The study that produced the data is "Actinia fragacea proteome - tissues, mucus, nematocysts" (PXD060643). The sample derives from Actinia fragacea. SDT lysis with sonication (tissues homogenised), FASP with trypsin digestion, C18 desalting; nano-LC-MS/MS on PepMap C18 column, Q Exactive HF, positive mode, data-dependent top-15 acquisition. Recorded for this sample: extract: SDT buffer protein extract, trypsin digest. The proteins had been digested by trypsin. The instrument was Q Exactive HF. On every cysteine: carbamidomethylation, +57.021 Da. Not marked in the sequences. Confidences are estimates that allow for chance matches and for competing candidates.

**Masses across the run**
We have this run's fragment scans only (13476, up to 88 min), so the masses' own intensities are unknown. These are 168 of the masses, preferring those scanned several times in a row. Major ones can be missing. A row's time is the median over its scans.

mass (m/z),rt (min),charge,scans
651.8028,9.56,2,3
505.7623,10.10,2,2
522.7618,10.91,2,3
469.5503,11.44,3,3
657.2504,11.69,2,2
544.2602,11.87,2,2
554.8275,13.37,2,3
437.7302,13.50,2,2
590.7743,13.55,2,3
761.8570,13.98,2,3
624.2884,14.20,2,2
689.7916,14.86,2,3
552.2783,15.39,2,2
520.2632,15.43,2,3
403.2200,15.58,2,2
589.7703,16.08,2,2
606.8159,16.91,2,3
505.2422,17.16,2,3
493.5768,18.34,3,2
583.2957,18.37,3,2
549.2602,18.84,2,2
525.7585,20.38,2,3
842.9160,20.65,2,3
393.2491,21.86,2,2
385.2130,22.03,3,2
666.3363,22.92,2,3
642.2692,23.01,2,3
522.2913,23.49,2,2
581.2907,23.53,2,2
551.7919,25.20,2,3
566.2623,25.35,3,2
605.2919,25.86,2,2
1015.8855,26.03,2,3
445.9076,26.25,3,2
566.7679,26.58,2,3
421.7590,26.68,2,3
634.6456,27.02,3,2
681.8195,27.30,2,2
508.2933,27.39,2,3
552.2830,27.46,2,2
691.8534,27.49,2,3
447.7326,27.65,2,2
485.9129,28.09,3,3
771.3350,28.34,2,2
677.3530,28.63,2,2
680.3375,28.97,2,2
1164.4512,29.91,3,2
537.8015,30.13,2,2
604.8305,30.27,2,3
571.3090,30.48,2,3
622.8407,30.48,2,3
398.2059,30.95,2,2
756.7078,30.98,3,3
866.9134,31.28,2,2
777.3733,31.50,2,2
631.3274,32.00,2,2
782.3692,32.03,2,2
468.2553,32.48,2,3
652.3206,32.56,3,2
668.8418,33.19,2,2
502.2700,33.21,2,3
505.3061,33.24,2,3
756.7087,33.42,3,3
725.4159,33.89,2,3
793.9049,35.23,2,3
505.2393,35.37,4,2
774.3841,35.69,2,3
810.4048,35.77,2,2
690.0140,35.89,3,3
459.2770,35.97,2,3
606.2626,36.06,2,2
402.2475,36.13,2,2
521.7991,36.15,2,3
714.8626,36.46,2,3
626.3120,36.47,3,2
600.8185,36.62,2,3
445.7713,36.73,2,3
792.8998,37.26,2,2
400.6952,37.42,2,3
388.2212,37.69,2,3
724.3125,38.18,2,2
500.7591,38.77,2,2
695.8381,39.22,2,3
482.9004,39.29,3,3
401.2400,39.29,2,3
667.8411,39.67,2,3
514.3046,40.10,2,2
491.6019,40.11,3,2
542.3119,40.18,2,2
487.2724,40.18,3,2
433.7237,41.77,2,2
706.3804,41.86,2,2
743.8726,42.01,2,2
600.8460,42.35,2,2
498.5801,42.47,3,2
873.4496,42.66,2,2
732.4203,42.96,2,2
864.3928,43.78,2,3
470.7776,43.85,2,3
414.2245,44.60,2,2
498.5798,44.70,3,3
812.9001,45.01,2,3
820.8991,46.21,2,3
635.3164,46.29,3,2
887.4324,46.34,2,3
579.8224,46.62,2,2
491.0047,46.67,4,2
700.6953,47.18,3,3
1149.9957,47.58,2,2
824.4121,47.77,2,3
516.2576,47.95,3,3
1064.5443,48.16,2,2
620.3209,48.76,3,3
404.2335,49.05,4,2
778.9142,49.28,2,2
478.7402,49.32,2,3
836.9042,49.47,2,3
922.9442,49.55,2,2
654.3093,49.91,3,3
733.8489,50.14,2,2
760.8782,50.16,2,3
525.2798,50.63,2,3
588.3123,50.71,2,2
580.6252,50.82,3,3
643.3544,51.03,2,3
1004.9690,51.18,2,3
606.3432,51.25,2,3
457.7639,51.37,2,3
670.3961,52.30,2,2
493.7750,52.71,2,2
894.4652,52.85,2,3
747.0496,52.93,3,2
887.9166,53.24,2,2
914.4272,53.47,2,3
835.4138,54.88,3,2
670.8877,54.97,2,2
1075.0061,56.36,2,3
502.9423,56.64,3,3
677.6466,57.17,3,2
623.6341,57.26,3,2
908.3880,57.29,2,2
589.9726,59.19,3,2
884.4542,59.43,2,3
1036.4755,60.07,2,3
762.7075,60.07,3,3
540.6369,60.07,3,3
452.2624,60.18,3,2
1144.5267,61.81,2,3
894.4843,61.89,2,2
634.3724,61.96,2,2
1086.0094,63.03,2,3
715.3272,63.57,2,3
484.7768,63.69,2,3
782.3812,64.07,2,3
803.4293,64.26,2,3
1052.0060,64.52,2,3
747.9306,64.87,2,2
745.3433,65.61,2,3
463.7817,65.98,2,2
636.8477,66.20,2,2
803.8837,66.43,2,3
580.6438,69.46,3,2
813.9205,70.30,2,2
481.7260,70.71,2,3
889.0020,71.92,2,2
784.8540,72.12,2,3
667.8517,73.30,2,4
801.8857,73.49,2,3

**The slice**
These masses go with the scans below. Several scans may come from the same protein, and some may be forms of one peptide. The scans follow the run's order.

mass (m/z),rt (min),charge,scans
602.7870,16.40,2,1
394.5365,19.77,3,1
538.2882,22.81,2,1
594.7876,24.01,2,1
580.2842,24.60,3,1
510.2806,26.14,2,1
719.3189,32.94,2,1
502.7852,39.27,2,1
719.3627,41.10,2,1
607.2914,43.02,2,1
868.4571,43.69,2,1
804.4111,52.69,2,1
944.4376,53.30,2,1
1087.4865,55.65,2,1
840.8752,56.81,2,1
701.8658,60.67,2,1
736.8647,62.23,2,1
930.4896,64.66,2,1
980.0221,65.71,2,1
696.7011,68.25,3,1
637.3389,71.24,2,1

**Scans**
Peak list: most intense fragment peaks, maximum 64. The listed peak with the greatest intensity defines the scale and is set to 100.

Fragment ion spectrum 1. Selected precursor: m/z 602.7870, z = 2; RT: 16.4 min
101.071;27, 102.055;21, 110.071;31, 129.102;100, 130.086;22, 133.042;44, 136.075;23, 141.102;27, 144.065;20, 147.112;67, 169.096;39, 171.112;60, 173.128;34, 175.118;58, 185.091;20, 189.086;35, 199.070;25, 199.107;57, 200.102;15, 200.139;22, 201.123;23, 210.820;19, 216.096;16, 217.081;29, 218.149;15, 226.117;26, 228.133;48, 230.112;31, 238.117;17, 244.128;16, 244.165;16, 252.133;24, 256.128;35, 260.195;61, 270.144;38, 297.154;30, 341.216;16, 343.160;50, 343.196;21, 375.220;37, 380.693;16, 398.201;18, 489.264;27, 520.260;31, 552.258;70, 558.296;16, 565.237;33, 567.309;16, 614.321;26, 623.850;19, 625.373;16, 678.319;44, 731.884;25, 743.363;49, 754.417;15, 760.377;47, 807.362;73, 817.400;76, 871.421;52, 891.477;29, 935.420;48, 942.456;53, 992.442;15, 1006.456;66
Sequence: TPAQELNM[Oxidation]ER
Confidence: 0.99
Also possible: none close
Source protein: Metalloendopeptidase (LOC116301183, A0A6P8IH27, Actinia tenebrosa)
Fragment ions: 101.07 imm Q, 102.06 imm E, 171.11 a2, 175.12 y1, 199.11 b2, 252.13 b3-H2O, 270.14 b3, 297.15 int. PAQ, 398.20 b4, 520.26 y9-CH4SO++, 552.26 y9++, 565.24 y4, 614.32 y5-CH4SO, 678.32 y5, 743.36 y6-CH4SO, 807.36 y6, 871.42 y7-CH4SO, 935.42 y7, 942.46 y8-CH4SO, 1006.46 y8

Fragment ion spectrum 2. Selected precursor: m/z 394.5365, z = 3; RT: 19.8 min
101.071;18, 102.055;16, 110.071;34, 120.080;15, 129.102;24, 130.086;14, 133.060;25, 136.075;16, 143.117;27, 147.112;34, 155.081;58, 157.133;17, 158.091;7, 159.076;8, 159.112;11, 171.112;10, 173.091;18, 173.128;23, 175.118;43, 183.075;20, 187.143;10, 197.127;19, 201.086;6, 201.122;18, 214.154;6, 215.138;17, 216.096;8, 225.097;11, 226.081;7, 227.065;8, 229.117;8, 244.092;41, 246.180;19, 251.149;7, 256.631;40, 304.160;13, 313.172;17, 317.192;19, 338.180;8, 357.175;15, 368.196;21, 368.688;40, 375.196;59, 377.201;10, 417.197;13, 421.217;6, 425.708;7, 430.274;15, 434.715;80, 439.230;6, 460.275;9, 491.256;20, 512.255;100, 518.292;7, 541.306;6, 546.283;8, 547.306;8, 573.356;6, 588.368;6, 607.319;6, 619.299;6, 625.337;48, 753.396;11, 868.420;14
Sequence: EALDQLHAER
Confidence: 0.99
Also possible: none close
Source protein: Adenosine deaminase (LOC116293184, A0A6P8HN78, Actinia tenebrosa)
Fragment ions: 101.07 imm Q, 102.06 a1, 110.07 imm H, 158.09 y1-NH3, 173.09 a2, 175.12 y1, 183.08 b2-H2O, 201.09 b2, 201.12 int. LD-CO, 216.10 int. DQ-CO, 229.12 int. LD, 244.09 int. DQ, 251.15 int. LH, 256.63 y4++, 304.16 y2, 313.17 y5++, 357.18 int. LDQ, 368.20 y6-H2O++, 368.69 y6-NH3++, 375.20 y3, 377.20 y6++, 425.71 y7-H2O++, 434.72 y7++, 491.26 y8++, 512.26 y4, 625.34 y5, 753.40 y6, 868.42 y7

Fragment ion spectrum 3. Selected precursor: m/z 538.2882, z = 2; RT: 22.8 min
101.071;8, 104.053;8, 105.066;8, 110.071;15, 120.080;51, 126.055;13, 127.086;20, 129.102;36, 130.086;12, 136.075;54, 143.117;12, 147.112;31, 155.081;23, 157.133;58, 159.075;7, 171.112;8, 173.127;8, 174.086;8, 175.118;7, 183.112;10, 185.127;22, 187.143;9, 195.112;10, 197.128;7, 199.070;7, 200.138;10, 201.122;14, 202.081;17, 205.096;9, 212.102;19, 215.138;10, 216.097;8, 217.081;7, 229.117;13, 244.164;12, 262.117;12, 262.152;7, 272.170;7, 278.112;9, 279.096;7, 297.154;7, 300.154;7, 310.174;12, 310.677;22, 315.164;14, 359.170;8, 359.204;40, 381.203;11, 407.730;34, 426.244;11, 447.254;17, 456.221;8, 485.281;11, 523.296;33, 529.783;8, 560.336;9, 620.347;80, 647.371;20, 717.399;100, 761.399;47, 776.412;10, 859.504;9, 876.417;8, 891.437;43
Sequence: ALDESITQAK
Confidence: 0.99
Also possible: none close
Source protein: Uncharacterized protein LOC116289999 (LOC116289999, A0A6P8HJQ9, Actinia tenebrosa)
Fragment ions: 101.07 imm Q, 129.10 y1-H2O, 130.09 y1-NH3, 147.11 y1, 157.13 a2, 185.13 b2, 200.14 y2-H2O, 201.12 y2-NH3, 300.15 b3, 447.25 y4, 560.34 y5, 647.37 y6, 776.41 y7, 891.44 y8

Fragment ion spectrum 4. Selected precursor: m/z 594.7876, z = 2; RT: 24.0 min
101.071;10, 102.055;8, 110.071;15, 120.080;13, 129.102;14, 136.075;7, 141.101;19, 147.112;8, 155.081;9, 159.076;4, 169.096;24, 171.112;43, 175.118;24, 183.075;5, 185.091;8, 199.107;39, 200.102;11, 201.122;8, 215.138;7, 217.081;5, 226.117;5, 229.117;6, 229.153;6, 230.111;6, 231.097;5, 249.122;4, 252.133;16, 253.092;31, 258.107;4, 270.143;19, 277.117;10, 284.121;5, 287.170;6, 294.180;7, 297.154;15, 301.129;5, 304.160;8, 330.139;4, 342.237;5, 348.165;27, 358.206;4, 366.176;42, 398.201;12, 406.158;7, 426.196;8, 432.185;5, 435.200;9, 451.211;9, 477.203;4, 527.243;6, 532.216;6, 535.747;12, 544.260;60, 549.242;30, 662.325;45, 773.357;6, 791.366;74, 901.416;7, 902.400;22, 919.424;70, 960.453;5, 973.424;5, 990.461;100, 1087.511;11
Against scan 1, this peptide measures about 16.00 Da lighter. Recurring here: that scan's b2, b3, b4 and y1. Shifted by that mass: scan 1's y4 to 549.24, y5 to 662.33, y6 to 791.37, y7 to 919.42, y8 to 990.46.
Sequence: TPAQELNMER
Confidence: 0.99
Also possible: none close
Source protein: Metalloendopeptidase (LOC116301183, A0A6P8IH27, Actinia tenebrosa)
Fragment ions: 101.07 imm Q, 102.06 imm E, 141.10 int. PA-CO, 169.10 int. PA, 171.11 a2, 175.12 y1, 199.11 b2, 200.10 int. AQ, 230.11 int. QE-CO, 252.13 b3-H2O, 258.11 int. QE, 270.14 b3, 297.15 int. PAQ, 304.16 y2, 398.20 b4, 426.20 int. PAQE, 435.20 y3, 451.21 y7-H2O++, 527.24 b5, 532.22 y4-NH3, 535.75 y9-NH3++, 544.26 y9++, 549.24 y4, 662.33 y5, 773.36 y6-H2O, 791.37 y6, 901.42 y7-H2O, 902.40 y7-NH3, 919.42 y7, 990.46 y8, 1087.51 y9

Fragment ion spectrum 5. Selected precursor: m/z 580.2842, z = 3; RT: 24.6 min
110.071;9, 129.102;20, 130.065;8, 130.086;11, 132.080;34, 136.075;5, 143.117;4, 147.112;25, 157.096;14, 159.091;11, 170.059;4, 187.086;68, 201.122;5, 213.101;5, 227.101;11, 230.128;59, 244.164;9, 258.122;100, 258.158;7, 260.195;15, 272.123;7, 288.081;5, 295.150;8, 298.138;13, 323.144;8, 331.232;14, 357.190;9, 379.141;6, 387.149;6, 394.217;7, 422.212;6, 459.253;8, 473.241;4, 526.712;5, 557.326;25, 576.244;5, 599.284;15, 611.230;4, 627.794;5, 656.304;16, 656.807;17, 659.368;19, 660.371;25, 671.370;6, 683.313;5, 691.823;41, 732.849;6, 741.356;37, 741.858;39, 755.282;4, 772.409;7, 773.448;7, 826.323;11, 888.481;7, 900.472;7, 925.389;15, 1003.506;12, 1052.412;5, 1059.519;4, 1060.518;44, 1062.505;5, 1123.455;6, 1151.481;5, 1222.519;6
Sequence: AWVAGGHCQTNPEALK
Confidence: 0.99
Also possible: none close
Source protein: Metalloendopeptidase (LOC116301183, A0A6P8IH27, Actinia tenebrosa)
Fragment ions: 110.07 imm H, 129.10 y1-H2O, 130.09 y1-NH3, 147.11 y1, 159.09 imm W, 227.10 int. PE, 230.13 a2, 258.12 b2, 260.20 y2, 298.14 int. PEA, 323.14 int. AGGH, 331.23 y3, 357.19 b3, 557.33 y5, 599.28 y10++, 627.79 y11++, 656.30 y12++, 656.81 y12++ isotope, 671.37 y6, 683.31 y13-NH3++, 691.82 y13++, 732.85 y14-NH3++, 741.36 y14++, 741.86 y14++ isotope, 772.41 y7, 900.47 y8

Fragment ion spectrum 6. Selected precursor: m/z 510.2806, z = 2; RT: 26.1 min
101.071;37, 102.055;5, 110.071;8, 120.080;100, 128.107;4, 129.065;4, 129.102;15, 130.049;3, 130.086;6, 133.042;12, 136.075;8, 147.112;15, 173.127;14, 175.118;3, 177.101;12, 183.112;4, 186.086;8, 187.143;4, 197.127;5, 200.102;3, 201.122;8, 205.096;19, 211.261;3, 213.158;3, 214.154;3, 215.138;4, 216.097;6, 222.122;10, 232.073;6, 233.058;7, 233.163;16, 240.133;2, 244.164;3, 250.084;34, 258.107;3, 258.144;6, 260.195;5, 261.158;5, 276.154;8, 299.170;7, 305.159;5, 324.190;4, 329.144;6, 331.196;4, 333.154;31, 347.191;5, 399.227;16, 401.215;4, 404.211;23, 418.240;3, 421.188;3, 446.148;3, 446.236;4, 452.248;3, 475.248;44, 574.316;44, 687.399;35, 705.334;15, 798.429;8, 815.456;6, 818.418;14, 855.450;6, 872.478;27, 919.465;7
Sequence: FGQLVAGAEK
Confidence: 0.99
Also possible: none close
Source protein: Dipeptidyl peptidase 3 (LOC116306260, A0A6P8IXL7, Actinia tenebrosa)
Fragment ions: 101.07 imm Q, 102.06 imm E, 120.08 imm F, 129.07 int. AG, 129.10 y1-H2O, 130.09 y1-NH3, 147.11 y1, 177.10 a2, 186.09 int. GQ, 200.10 int. AGA, 205.10 b2, 213.16 int. LV, 258.11 int. GAE, 258.14 y2-H2O, 276.15 y2, 299.17 int. GQL, 305.16 a3, 329.14 int. AGAE, 333.15 b3, 347.19 y3, 399.23 y8-H2O++, 404.21 y4, 418.24 a4, 446.24 b4, 475.25 y5, 574.32 y6, 687.40 y7, 798.43 y8-NH3, 815.46 y8, 855.45 y9-NH3, 872.48 y9

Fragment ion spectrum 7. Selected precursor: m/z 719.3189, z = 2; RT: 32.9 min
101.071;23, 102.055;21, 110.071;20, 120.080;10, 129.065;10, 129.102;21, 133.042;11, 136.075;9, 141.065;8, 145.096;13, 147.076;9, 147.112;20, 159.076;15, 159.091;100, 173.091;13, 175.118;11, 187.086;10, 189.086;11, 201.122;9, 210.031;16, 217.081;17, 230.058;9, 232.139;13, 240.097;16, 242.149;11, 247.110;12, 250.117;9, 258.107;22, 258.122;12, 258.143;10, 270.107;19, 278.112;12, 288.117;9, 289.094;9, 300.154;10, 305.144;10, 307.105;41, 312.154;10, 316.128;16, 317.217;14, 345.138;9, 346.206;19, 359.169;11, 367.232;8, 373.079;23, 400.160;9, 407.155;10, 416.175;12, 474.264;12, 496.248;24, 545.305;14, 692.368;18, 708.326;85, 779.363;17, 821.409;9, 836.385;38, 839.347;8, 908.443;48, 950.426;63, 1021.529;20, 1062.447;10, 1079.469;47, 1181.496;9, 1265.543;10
Sequence: TAWENGAPDYTGR
Confidence: 0.90
Also possible: none close
Source protein: glycogenin glucosyltransferase (LOC116291870, A0A6P8HJB6, Actinia tenebrosa)
Fragment ions: 102.06 imm E, 136.08 imm Y, 145.10 a2, 159.09 imm W, 173.09 b2, 175.12 y1, 232.14 y2, 359.17 b3, 496.25 y4, 708.33 y6, 779.36 y7, 836.39 y8, 950.43 y9, 1062.45 y10-NH3, 1079.47 y10, 1265.54 y11

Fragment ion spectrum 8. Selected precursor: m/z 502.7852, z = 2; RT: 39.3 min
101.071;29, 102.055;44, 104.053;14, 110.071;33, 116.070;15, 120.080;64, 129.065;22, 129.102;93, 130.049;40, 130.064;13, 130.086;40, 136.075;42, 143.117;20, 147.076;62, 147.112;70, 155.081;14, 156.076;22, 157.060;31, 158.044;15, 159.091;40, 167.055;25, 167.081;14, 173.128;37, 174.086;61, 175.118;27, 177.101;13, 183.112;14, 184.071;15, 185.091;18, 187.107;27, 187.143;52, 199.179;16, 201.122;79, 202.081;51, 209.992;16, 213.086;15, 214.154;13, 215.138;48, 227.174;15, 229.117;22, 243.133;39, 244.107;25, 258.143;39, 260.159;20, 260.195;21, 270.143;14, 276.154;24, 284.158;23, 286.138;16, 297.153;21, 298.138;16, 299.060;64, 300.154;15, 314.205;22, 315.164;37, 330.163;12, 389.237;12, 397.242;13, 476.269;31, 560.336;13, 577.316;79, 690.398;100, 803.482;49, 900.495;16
Sequence: NSLLTSLEK
Confidence: 0.99
Also possible: none close
Source protein: Male-enhanced antigen 1 (LOC116288392, A0A6P8HEI1, Actinia tenebrosa)
Fragment ions: 102.06 imm E, 129.10 y1-H2O, 130.09 y1-NH3, 147.11 y1, 174.09 a2, 184.07 b2-H2O, 202.08 b2, 258.14 y2-H2O, 276.15 y2, 297.15 b3-H2O, 298.14 b3-NH3, 314.21 int. SLL, 315.16 b3, 330.16 int. SLE, 389.24 y3, 476.27 y4, 577.32 y5, 690.40 y6, 803.48 y7

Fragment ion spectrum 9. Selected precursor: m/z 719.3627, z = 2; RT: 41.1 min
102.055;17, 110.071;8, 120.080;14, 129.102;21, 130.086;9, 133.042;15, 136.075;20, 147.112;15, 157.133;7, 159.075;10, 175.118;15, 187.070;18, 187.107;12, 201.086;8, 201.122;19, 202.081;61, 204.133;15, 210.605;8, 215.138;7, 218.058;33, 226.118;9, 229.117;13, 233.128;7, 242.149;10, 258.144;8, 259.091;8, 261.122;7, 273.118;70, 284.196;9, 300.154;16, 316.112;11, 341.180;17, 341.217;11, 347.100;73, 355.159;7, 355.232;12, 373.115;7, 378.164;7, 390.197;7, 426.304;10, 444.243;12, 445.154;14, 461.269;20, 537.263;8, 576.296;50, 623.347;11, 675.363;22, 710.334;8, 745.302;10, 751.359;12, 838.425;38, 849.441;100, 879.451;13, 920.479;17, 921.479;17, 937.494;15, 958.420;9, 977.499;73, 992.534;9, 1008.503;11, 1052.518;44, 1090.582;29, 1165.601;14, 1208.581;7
Sequence: SNAIDVYVN[Deamidated]GTVGK
Confidence: 0.99
Also possible: none close
Source protein: Bifunctional purine biosynthesis protein ATIC (LOC116304669, A0A6P8ITK9, Actinia tenebrosa)
Fragment ions: 129.10 y1-H2O, 130.09 y1-NH3, 136.08 imm Y, 147.11 y1, 187.11 y2-NH3, 202.08 b2, 204.13 y2, 258.14 int. GTV, 273.12 b3, 300.15 int. AID, 378.16 int. DVY, 444.24 y5-NH3, 461.27 y5, 576.30 y6, 675.36 y7, 838.43 y8, 937.49 y9, 1052.52 y10, 1165.60 y11

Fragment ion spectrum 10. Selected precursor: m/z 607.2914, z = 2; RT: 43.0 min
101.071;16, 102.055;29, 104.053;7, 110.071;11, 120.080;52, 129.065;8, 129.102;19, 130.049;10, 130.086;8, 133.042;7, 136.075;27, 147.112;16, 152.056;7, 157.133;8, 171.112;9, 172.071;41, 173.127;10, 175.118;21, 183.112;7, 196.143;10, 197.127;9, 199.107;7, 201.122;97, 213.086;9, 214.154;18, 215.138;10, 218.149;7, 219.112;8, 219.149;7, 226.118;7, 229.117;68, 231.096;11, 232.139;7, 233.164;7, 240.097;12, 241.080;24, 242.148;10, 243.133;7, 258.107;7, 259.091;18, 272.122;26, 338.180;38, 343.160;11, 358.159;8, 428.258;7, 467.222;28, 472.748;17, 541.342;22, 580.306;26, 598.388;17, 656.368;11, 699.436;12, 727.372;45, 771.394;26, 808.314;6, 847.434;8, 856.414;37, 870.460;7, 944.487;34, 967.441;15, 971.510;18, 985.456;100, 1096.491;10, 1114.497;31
Sequence: VEEEFLEYR
Confidence: 0.99
Also possible: none close
Source protein: Dipeptidyl peptidase 3 (LOC116306260, A0A6P8IXL7, Actinia tenebrosa)
Fragment ions: 102.06 imm E, 120.08 imm F, 136.08 imm Y, 175.12 y1, 201.12 a2, 215.14 int. LE-CO, 229.12 b2, 231.10 int. EE-CO, 241.08 int. EE-H2O, 243.13 int. LE, 259.09 int. EE, 338.18 y2, 358.16 b3, 467.22 y3, 580.31 y4, 727.37 y5, 856.41 y6, 967.44 y7-H2O, 985.46 y7, 1096.49 y8-H2O, 1114.50 y8

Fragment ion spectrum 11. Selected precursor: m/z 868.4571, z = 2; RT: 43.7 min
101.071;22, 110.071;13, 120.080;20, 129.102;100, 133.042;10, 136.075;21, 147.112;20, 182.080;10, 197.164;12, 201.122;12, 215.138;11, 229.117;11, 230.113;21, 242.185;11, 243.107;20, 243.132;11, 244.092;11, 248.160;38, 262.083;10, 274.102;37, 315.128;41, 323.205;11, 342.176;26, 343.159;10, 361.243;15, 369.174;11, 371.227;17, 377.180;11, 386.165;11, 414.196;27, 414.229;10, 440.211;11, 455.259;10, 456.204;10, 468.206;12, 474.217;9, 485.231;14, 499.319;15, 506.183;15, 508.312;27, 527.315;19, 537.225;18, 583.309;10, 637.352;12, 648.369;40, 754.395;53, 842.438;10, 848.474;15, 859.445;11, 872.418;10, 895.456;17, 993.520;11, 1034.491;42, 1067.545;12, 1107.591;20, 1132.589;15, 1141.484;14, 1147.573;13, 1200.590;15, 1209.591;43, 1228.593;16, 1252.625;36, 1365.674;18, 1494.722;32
Sequence: KIEGVSEEQVEFLTK
Confidence: 0.99
Also possible: none close
Source protein: Uncharacterized protein LOC116289999 (LOC116289999, A0A6P8HJQ9, Actinia tenebrosa)
Fragment ions: 101.07 imm Q, 120.08 imm F, 129.10 y1-H2O, 147.11 y1, 242.19 b2, 248.16 y2, 361.24 y3, 371.23 b3, 499.32 a5, 508.31 y4, 527.32 b5, 637.35 y5, 859.45 parent-H2O++, 993.52 y8, 1209.59 y10, 1228.59 b11, 1365.67 y12, 1494.72 y13

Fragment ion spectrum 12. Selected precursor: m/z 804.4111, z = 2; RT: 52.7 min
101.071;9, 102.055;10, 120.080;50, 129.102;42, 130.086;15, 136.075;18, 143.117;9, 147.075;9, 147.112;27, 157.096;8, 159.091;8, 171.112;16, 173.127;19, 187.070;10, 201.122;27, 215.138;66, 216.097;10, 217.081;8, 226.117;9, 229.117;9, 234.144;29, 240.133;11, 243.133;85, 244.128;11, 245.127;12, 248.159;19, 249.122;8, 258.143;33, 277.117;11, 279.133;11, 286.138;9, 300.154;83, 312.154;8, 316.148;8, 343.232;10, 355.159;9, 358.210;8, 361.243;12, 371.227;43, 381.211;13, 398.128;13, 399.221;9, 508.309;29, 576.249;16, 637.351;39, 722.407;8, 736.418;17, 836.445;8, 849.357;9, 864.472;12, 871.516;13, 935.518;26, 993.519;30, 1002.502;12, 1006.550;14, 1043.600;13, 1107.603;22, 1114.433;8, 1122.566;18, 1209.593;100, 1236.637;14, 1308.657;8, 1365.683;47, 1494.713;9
Against scan 11, this peptide measures about 128.09 Da lighter. The peaks in common include that scan's y2, y3, y4, y5, y8, y10, y12 and y13. Moved by the same mass: scan 11's b3 to 243.13 (b2 here), b5 to 399.22 (b4 here).
Sequence: IEGVSEEQVEFLTK
Confidence: 0.99
Also possible: none close
Source protein: Uncharacterized protein LOC116289999 (LOC116289999, A0A6P8HJQ9, Actinia tenebrosa)
Fragment ions: 101.07 imm Q, 102.06 imm E, 120.08 imm F, 129.10 y1-H2O, 130.09 y1-NH3, 147.11 y1, 157.10 int. GV, 187.07 int. EG, 201.12 int. VE-CO, 215.14 a2, 217.08 int. SE, 226.12 int. GVS-H2O, 229.12 int. VE, 243.13 b2, 244.13 int. GVS, 248.16 y2, 249.12 int. EF-CO, 277.12 int. EF, 286.14 int. EGV, 300.15 b3, 316.15 int. VSE, 343.23 y3-H2O, 361.24 y3, 371.23 a4, 381.21 b4-H2O, 399.22 b4, 508.31 y4, 637.35 y5, 736.42 y6, 864.47 y7, 993.52 y8, 1122.57 y9, 1209.59 y10, 1308.66 y11, 1365.68 y12, 1494.71 y13

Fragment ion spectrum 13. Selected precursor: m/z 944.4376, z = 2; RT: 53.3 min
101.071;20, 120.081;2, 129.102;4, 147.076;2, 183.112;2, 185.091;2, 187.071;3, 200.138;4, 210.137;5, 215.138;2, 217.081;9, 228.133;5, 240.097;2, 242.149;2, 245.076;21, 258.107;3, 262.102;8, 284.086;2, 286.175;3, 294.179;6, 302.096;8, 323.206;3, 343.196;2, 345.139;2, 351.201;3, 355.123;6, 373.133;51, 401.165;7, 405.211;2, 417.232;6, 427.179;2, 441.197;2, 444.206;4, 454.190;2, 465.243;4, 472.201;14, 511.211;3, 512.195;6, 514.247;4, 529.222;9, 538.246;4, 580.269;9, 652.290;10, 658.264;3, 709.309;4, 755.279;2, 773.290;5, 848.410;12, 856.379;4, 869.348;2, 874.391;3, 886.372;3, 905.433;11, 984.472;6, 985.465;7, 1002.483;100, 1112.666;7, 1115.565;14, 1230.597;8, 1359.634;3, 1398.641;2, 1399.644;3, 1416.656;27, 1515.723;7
Sequence: DEQVGEDLPGPVNDEFK
Confidence: 0.99
Also possible: none close
Source protein: phosphoenolpyruvate carboxykinase (GTP) (LOC116303070, A0A6P8IMW7, Actinia tenebrosa)
Fragment ions: 101.07 imm Q, 120.08 imm F, 129.10 y1-H2O, 187.07 int. GE, 200.14 int. QV-CO, 217.08 a2, 228.13 int. QV, 240.10 int. EQ-H2O, 245.08 b2, 258.11 int. EQ, 284.09 int. GED-H2O, 294.18 y2, 302.10 int. GED, 345.14 a3, 351.20 int. PGPV, 355.12 b3-H2O, 373.13 b3, 401.17 int. VGED, 405.21 y3-H2O, 444.21 a4, 454.19 b4-H2O, 465.24 int. PGPVN, 472.20 b4, 511.21 b5-H2O, 512.20 b5-NH3, 529.22 b5, 538.25 y4, 580.27 int. PGPVND, 652.29 y5, 658.26 b6, 755.28 b7-H2O, 773.29 b7, 848.41 y7, 869.35 b8-NH3, 886.37 b8, 905.43 y8, 984.47 y9-H2O, 985.47 y9-NH3, 1002.48 y9, 1115.57 y10, 1230.60 y11, 1359.63 y12, 1398.64 y13-H2O, 1399.64 y13-H2O isotope, 1416.66 y13, 1515.72 y14

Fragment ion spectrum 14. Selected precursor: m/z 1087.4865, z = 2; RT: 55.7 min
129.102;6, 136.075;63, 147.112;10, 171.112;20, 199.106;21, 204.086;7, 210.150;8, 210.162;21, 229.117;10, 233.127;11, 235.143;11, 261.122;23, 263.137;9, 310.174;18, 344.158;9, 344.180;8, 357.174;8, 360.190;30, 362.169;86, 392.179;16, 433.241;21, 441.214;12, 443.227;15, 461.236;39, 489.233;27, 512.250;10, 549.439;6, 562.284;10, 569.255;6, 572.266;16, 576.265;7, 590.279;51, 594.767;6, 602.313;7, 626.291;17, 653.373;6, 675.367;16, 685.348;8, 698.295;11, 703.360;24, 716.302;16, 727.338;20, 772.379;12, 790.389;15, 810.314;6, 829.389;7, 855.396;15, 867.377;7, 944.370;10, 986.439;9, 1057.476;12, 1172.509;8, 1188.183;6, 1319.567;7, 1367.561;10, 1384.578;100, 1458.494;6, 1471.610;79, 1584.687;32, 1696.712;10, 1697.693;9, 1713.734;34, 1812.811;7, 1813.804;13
Sequence: TPYVELSPDDAMQTNAMYK
Confidence: 0.90
Also possible: none close
Source protein: Metalloendopeptidase (LOC116301183, A0A6P8IH27, Actinia tenebrosa)
Fragment ions: 129.10 y1-H2O, 136.08 imm Y, 147.11 y1, 171.11 a2, 199.11 b2, 229.12 int. VE, 233.13 int. PY-CO, 235.14 int. YV-CO, 261.12 int. PY, 263.14 int. YV, 310.17 y2, 344.16 b3-H2O, 360.19 int. PYV, 362.17 b3, 392.18 int. YVE, 433.24 a4, 441.21 y3, 443.23 b4-H2O, 461.24 b4, 489.23 int. PYVE, 512.25 y4, 562.28 a5, 572.27 b5-H2O, 590.28 b5, 602.31 int. PYVEL, 626.29 y5, 675.37 a6, 685.35 b6-H2O, 703.36 b6, 727.34 y6, 772.38 b7-H2O, 790.39 b7, 855.40 y7, 986.44 y8, 1057.48 y9, 1172.51 y10, 1319.57 b12, 1367.56 y12-NH3, 1384.58 y12, 1471.61 y13, 1584.69 y14, 1696.71 y15-NH3, 1713.73 y15, 1812.81 y16, 1813.80 y16 isotope

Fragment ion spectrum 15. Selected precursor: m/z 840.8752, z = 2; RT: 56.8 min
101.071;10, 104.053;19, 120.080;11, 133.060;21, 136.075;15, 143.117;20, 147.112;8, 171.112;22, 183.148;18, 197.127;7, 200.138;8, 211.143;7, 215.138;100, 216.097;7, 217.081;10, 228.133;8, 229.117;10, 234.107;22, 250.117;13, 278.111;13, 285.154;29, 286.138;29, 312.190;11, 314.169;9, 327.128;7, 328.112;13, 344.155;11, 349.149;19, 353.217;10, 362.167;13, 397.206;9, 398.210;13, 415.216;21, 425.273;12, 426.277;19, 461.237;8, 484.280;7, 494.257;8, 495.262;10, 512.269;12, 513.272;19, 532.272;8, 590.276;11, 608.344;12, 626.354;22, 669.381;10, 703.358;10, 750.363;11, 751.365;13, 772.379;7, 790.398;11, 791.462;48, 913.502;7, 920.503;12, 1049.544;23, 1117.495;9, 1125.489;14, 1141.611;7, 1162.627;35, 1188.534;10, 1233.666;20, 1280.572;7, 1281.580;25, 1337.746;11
Relative to scan 14, the neutral mass is about 493.22 Da lighter. The peaks in common include scan 14's b3, b4, b5, b6 and b7.
Sequence: TPYVELSPDDAMQTN
Confidence: 0.99
Also possible: none close
Source protein: Metalloendopeptidase (LOC116301183, A0A6P8IH27, Actinia tenebrosa)
Fragment ions: 101.07 imm Q, 104.05 imm M, 133.06 y1, 136.08 imm Y, 171.11 a2, 216.10 y2-H2O, 217.08 y2-NH3, 234.11 y2, 328.11 int. PDD, 344.16 b3-H2O, 362.17 b3, 461.24 b4, 590.28 b5, 703.36 b6, 772.38 b7-H2O, 790.40 b7, 1117.50 b10, 1188.53 b11

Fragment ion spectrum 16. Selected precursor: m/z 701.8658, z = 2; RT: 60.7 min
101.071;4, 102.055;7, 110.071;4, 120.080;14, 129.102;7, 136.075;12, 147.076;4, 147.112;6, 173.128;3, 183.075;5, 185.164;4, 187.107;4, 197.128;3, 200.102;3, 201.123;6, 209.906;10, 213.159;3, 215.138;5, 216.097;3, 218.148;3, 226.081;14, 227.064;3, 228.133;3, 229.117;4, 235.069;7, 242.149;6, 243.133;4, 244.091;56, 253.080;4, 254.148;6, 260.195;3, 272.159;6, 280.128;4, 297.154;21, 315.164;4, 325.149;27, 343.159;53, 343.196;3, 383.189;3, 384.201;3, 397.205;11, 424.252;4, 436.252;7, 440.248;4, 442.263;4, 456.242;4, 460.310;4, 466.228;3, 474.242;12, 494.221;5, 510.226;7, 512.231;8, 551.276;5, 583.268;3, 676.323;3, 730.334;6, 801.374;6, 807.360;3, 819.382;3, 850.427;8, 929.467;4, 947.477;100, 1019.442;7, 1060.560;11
Sequence: ENVLPGLEDAFAK
Confidence: 0.99
Also possible: none close
Source protein: Metalloendopeptidase (LOC116301183, A0A6P8IH27, Actinia tenebrosa)
Fragment ions: 102.06 a1, 120.08 imm F, 129.10 y1-H2O, 147.11 y1, 185.16 int. VL-CO, 201.12 y2-NH3, 213.16 int. VL, 215.14 int. LE-CO, 216.10 a2, 218.15 y2, 226.08 b2-H2O, 227.06 b2-NH3, 243.13 int. LE, 244.09 b2, 315.16 a3, 325.15 b3-H2O, 343.16 b3, 397.21 y7++, 424.25 int. NVLP, 436.25 y4, 456.24 b4, 474.24 y9++, 512.23 int. PGLED, 551.28 y5, 583.27 int. PGLEDA, 850.43 y8, 929.47 y9-H2O, 947.48 y9, 1060.56 y10

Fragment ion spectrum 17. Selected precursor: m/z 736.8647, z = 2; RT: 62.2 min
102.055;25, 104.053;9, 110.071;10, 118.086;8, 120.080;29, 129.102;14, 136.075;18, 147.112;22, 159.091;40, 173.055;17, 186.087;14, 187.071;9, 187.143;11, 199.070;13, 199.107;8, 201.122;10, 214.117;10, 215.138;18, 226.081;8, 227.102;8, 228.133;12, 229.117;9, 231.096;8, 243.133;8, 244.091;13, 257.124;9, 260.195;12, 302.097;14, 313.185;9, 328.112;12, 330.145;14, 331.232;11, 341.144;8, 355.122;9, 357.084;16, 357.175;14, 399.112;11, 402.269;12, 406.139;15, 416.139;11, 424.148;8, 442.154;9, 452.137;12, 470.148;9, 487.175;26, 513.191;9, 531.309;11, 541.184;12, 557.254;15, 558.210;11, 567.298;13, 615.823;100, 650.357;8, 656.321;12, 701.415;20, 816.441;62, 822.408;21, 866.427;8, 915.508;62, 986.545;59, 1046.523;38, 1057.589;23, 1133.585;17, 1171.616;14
Sequence: DGENAAVDAVEAAIK
Confidence: 0.99
Also possible: none close
Source protein: Isoaspartyl peptidase/L-asparaginase-like isoform X1 (LOC116297748, A0A6P8I302, Actinia tenebrosa)
Fragment ions: 102.06 imm E, 129.10 y1-H2O, 147.11 y1, 173.06 b2, 257.12 int. NAA, 260.20 y2, 302.10 b3, 331.23 y3, 357.18 int. AAVD, 399.11 b4-NH3, 402.27 y4, 416.14 b4, 470.15 b5-NH3, 487.18 b5, 531.31 y5, 541.18 b6-NH3, 558.21 b6, 701.42 y7, 816.44 y8, 915.51 y9, 986.55 y10, 1057.59 y11, 1171.62 y12

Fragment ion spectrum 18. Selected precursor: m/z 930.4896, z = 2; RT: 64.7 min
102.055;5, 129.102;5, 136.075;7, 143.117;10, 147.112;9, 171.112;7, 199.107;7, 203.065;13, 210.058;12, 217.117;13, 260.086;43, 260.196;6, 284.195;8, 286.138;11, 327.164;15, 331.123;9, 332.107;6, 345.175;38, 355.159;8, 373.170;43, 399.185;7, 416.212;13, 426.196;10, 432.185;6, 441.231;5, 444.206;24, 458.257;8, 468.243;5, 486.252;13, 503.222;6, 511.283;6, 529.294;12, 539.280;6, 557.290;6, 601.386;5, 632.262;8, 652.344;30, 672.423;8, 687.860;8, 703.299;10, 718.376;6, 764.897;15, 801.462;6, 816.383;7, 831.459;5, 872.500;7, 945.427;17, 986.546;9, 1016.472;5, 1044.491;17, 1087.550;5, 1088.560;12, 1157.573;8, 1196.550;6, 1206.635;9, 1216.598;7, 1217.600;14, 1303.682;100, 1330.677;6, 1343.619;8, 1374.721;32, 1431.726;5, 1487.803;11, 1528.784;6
Sequence: SDGIIAPGYNAEALEVLK
Confidence: 0.99
Also possible: none close
Source protein: Bifunctional purine biosynthesis protein ATIC (LOC116304669, A0A6P8ITK9, Actinia tenebrosa)
Fragment ions: 102.06 imm E, 129.10 y1-H2O, 136.08 imm Y, 143.12 int. GI-CO, 147.11 y1, 171.11 int. GI, 203.07 b2, 260.09 b3, 260.20 y2, 284.20 int. GII, 286.14 int. DGI, 345.18 a4, 355.16 b4-H2O, 373.17 b4, 432.19 int. PGYN, 458.26 a5, 468.24 b5-H2O, 486.25 b5, 503.22 int. PGYNA, 529.29 a6, 539.28 b6-H2O, 557.29 b6, 601.39 y5, 632.26 int. PGYNAE, 652.34 y12++, 672.42 y6, 687.86 y13++, 801.46 y7, 872.50 y8, 986.55 y9, 1206.64 y11, 1303.68 y12, 1374.72 y13, 1487.80 y14

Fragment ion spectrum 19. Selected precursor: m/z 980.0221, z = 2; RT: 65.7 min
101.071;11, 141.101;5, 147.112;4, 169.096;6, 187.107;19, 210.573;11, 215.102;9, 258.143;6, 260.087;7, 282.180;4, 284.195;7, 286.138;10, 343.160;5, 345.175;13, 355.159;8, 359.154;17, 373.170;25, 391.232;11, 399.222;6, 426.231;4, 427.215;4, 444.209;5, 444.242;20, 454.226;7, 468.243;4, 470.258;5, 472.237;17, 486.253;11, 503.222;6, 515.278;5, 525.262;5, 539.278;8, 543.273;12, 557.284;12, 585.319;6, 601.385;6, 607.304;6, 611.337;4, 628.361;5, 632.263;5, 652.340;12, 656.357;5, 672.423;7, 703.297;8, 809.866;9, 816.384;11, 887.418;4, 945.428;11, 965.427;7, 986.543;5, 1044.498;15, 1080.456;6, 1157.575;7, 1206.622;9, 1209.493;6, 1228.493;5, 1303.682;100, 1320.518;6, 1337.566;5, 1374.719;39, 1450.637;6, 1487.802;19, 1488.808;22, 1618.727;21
Compared with scan 18, the neutral mass is about 99.07 Da heavier. Recurring here: scan 18's y5, y6, y9, y11, y12, y12++, y13 and y14. Moved by the same mass: that scan's b3 to 359.15 (b4 here), b4 to 472.24 (b5 here), b5 to 585.32 (b6 here), b6 to 656.36 (b7 here).
Sequence: VSDGIIAPGYNAEALEVLK
Confidence: 0.99
Also possible: none close
Source protein: Bifunctional purine biosynthesis protein ATIC (LOC116304669, A0A6P8ITK9, Actinia tenebrosa)
Fragment ions: 147.11 y1, 169.10 b2-H2O, 187.11 b2, 260.09 int. SDG, 282.18 int. IAP, 284.20 int. GII, 286.14 int. DGI, 359.15 b4, 373.17 int. SDGI, 399.22 int. DGII, 444.24 a5, 454.23 b5-H2O, 472.24 b5, 503.22 int. PGYNA, 585.32 b6, 601.39 y5, 628.36 a7, 632.26 int. PGYNAE, 652.34 y12++, 656.36 b7, 672.42 y6, 986.54 y9, 1206.62 y11, 1303.68 y12, 1374.72 y13, 1487.80 y14, 1488.81 y14 isotope

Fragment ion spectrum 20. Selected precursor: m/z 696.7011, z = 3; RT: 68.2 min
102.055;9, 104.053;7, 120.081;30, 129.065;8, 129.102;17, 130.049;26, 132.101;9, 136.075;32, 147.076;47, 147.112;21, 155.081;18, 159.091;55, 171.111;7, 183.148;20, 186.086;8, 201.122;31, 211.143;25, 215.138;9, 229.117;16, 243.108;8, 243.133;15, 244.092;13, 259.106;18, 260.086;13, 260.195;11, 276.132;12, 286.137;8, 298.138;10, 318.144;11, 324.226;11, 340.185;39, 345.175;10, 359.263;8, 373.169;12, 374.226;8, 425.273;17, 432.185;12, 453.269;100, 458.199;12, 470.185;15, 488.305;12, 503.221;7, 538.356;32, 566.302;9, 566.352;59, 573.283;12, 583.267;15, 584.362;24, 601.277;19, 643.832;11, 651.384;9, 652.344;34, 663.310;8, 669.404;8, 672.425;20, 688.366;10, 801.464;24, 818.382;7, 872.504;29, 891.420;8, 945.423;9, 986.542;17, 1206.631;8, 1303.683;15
Against scan 19, the neutral mass is about 129.05 Da heavier. Shared peaks include that scan's y1, y6, y9, y11, y12 and y12++. Moved by the same mass: scan 19's b5 to 601.28 (b6 here).
Sequence: EVSDGIIAPGYNAEALEVLK
Confidence: 0.99
Also possible: none close
Source protein: Bifunctional purine biosynthesis protein ATIC (LOC116304669, A0A6P8ITK9, Actinia tenebrosa)
Fragment ions: 102.06 a1, 129.10 y1-H2O, 136.08 imm Y, 147.11 y1, 201.12 a2, 229.12 b2, 260.09 int. SDG, 260.20 y2, 286.14 int. DGI, 298.14 b3-H2O, 318.14 int. PGY, 359.26 y3, 373.17 int. SDGI, 432.19 int. PGYN, 470.19 b5-H2O, 488.31 y4, 503.22 int. PGYNA, 566.30 y10-H2O++, 573.28 a6, 583.27 b6-H2O, 584.36 y5-NH3, 601.28 b6, 643.83 y12-NH3++, 652.34 y12++, 672.43 y6, 801.46 y7, 872.50 y8, 986.54 y9, 1206.63 y11, 1303.68 y12

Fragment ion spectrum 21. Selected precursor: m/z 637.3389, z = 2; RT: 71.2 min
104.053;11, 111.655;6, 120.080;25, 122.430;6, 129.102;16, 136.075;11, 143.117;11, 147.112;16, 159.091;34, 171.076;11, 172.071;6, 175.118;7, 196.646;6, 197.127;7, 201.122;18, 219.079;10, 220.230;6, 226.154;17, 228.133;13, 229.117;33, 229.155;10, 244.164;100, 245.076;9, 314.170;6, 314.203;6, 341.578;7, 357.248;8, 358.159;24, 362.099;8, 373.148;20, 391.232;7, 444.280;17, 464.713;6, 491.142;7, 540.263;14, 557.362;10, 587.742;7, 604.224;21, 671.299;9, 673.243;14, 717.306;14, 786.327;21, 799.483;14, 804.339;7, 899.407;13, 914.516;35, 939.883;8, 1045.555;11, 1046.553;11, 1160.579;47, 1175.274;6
Sequence: IDMDELLSIPK
Confidence: 0.99
Also possible: none close
Source protein: phosphoenolpyruvate carboxykinase (GTP) (LOC116303070, A0A6P8IMW7, Actinia tenebrosa)
Fragment ions: 104.05 imm M, 129.10 y1-H2O, 147.11 y1, 201.12 a2, 226.15 y2-H2O, 229.12 b2, 244.16 y2, 245.08 int. DE, 314.20 int. LLS, 357.25 y3, 358.16 int. DEL, 362.10 int. DMD, 444.28 y4, 491.14 int. DMDE, 557.36 y5, 604.22 b5, 717.31 b6, 799.48 y7, 899.41 b8-H2O, 914.52 y8, 1045.56 y9, 1046.55 y9 isotope, 1160.58 y10

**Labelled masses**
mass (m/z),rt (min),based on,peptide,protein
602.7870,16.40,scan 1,TPAQELNM[Oxidation]ER,Metalloendopeptidase (A0A6P8IH27)
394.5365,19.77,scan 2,EALDQLHAER,Adenosine deaminase (A0A6P8HN78)
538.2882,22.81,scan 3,ALDESITQAK,Uncharacterized protein LOC116289999 (A0A6P8HJQ9)
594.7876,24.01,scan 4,TPAQELNMER,Metalloendopeptidase (A0A6P8IH27)
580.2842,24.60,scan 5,AWVAGGHCQTNPEALK,Metalloendopeptidase (A0A6P8IH27)
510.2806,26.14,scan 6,FGQLVAGAEK,Dipeptidyl peptidase 3 (A0A6P8IXL7)
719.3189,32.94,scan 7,TAWENGAPDYTGR,glycogenin glucosyltransferase (A0A6P8HJB6)
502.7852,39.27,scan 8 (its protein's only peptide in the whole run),NSLLTSLEK,Male-enhanced antigen 1 (A0A6P8HEI1) (rests on one peptide)
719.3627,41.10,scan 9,SNAIDVYVN[Deamidated]GTVGK,Bifunctional purine biosynthesis protein ATIC (A0A6P8ITK9)
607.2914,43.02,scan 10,VEEEFLEYR,Dipeptidyl peptidase 3 (A0A6P8IXL7)
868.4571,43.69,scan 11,KIEGVSEEQVEFLTK,Uncharacterized protein LOC116289999 (A0A6P8HJQ9)
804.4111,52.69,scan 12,IEGVSEEQVEFLTK,Uncharacterized protein LOC116289999 (A0A6P8HJQ9)
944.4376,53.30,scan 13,DEQVGEDLPGPVNDEFK,phosphoenolpyruvate carboxykinase (GTP) (A0A6P8IMW7)
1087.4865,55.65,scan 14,TPYVELSPDDAMQTNAMYK,Metalloendopeptidase (A0A6P8IH27)
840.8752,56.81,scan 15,TPYVELSPDDAMQTN,Metalloendopeptidase (A0A6P8IH27)
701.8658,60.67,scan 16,ENVLPGLEDAFAK,Metalloendopeptidase (A0A6P8IH27)
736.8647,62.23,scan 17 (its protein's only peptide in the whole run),DGENAAVDAVEAAIK,Isoaspartyl peptidase/L-asparaginase-like isoform X1 (A0A6P8I302) (rests on one peptide)
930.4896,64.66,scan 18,SDGIIAPGYNAEALEVLK,Bifunctional purine biosynthesis protein ATIC (A0A6P8ITK9)
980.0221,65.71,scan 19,VSDGIIAPGYNAEALEVLK,Bifunctional purine biosynthesis protein ATIC (A0A6P8ITK9)
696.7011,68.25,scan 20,EVSDGIIAPGYNAEALEVLK,Bifunctional purine biosynthesis protein ATIC (A0A6P8ITK9)
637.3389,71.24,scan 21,IDMDELLSIPK,phosphoenolpyruvate carboxykinase (GTP) (A0A6P8IMW7)

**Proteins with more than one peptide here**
- Scans 1, 4, 5, 14, 15 and 16: 5 peptides of Metalloendopeptidase (LOC116301183, A0A6P8IH27, Actinia tenebrosa). These scans cover residues 50-59, 190-202, 247-265 and 343-358 of its 637 residues.
- Scans 3, 11 and 12: 3 peptides of Uncharacterized protein LOC116289999 (LOC116289999, A0A6P8HJQ9, Actinia tenebrosa). These scans cover residues 33-42 and 226-240 of its 287 residues.
- Scans 6 and 10: 2 peptides of Dipeptidyl peptidase 3 (LOC116306260, A0A6P8IXL7, Actinia tenebrosa). These scans cover residues 356-365 and 658-666 of its 731 residues.
- Scans 9, 18, 19 and 20: 4 peptides of Bifunctional purine biosynthesis protein ATIC (LOC116304669, A0A6P8ITK9, Actinia tenebrosa). These scans cover residues 340-359 and 493-506 of its 597 residues.
- Scans 13 and 21: 2 peptides of phosphoenolpyruvate carboxykinase (GTP) (LOC116303070, A0A6P8IMW7, Actinia tenebrosa). These scans cover residues 593-603 and 618-634 of its 644 residues.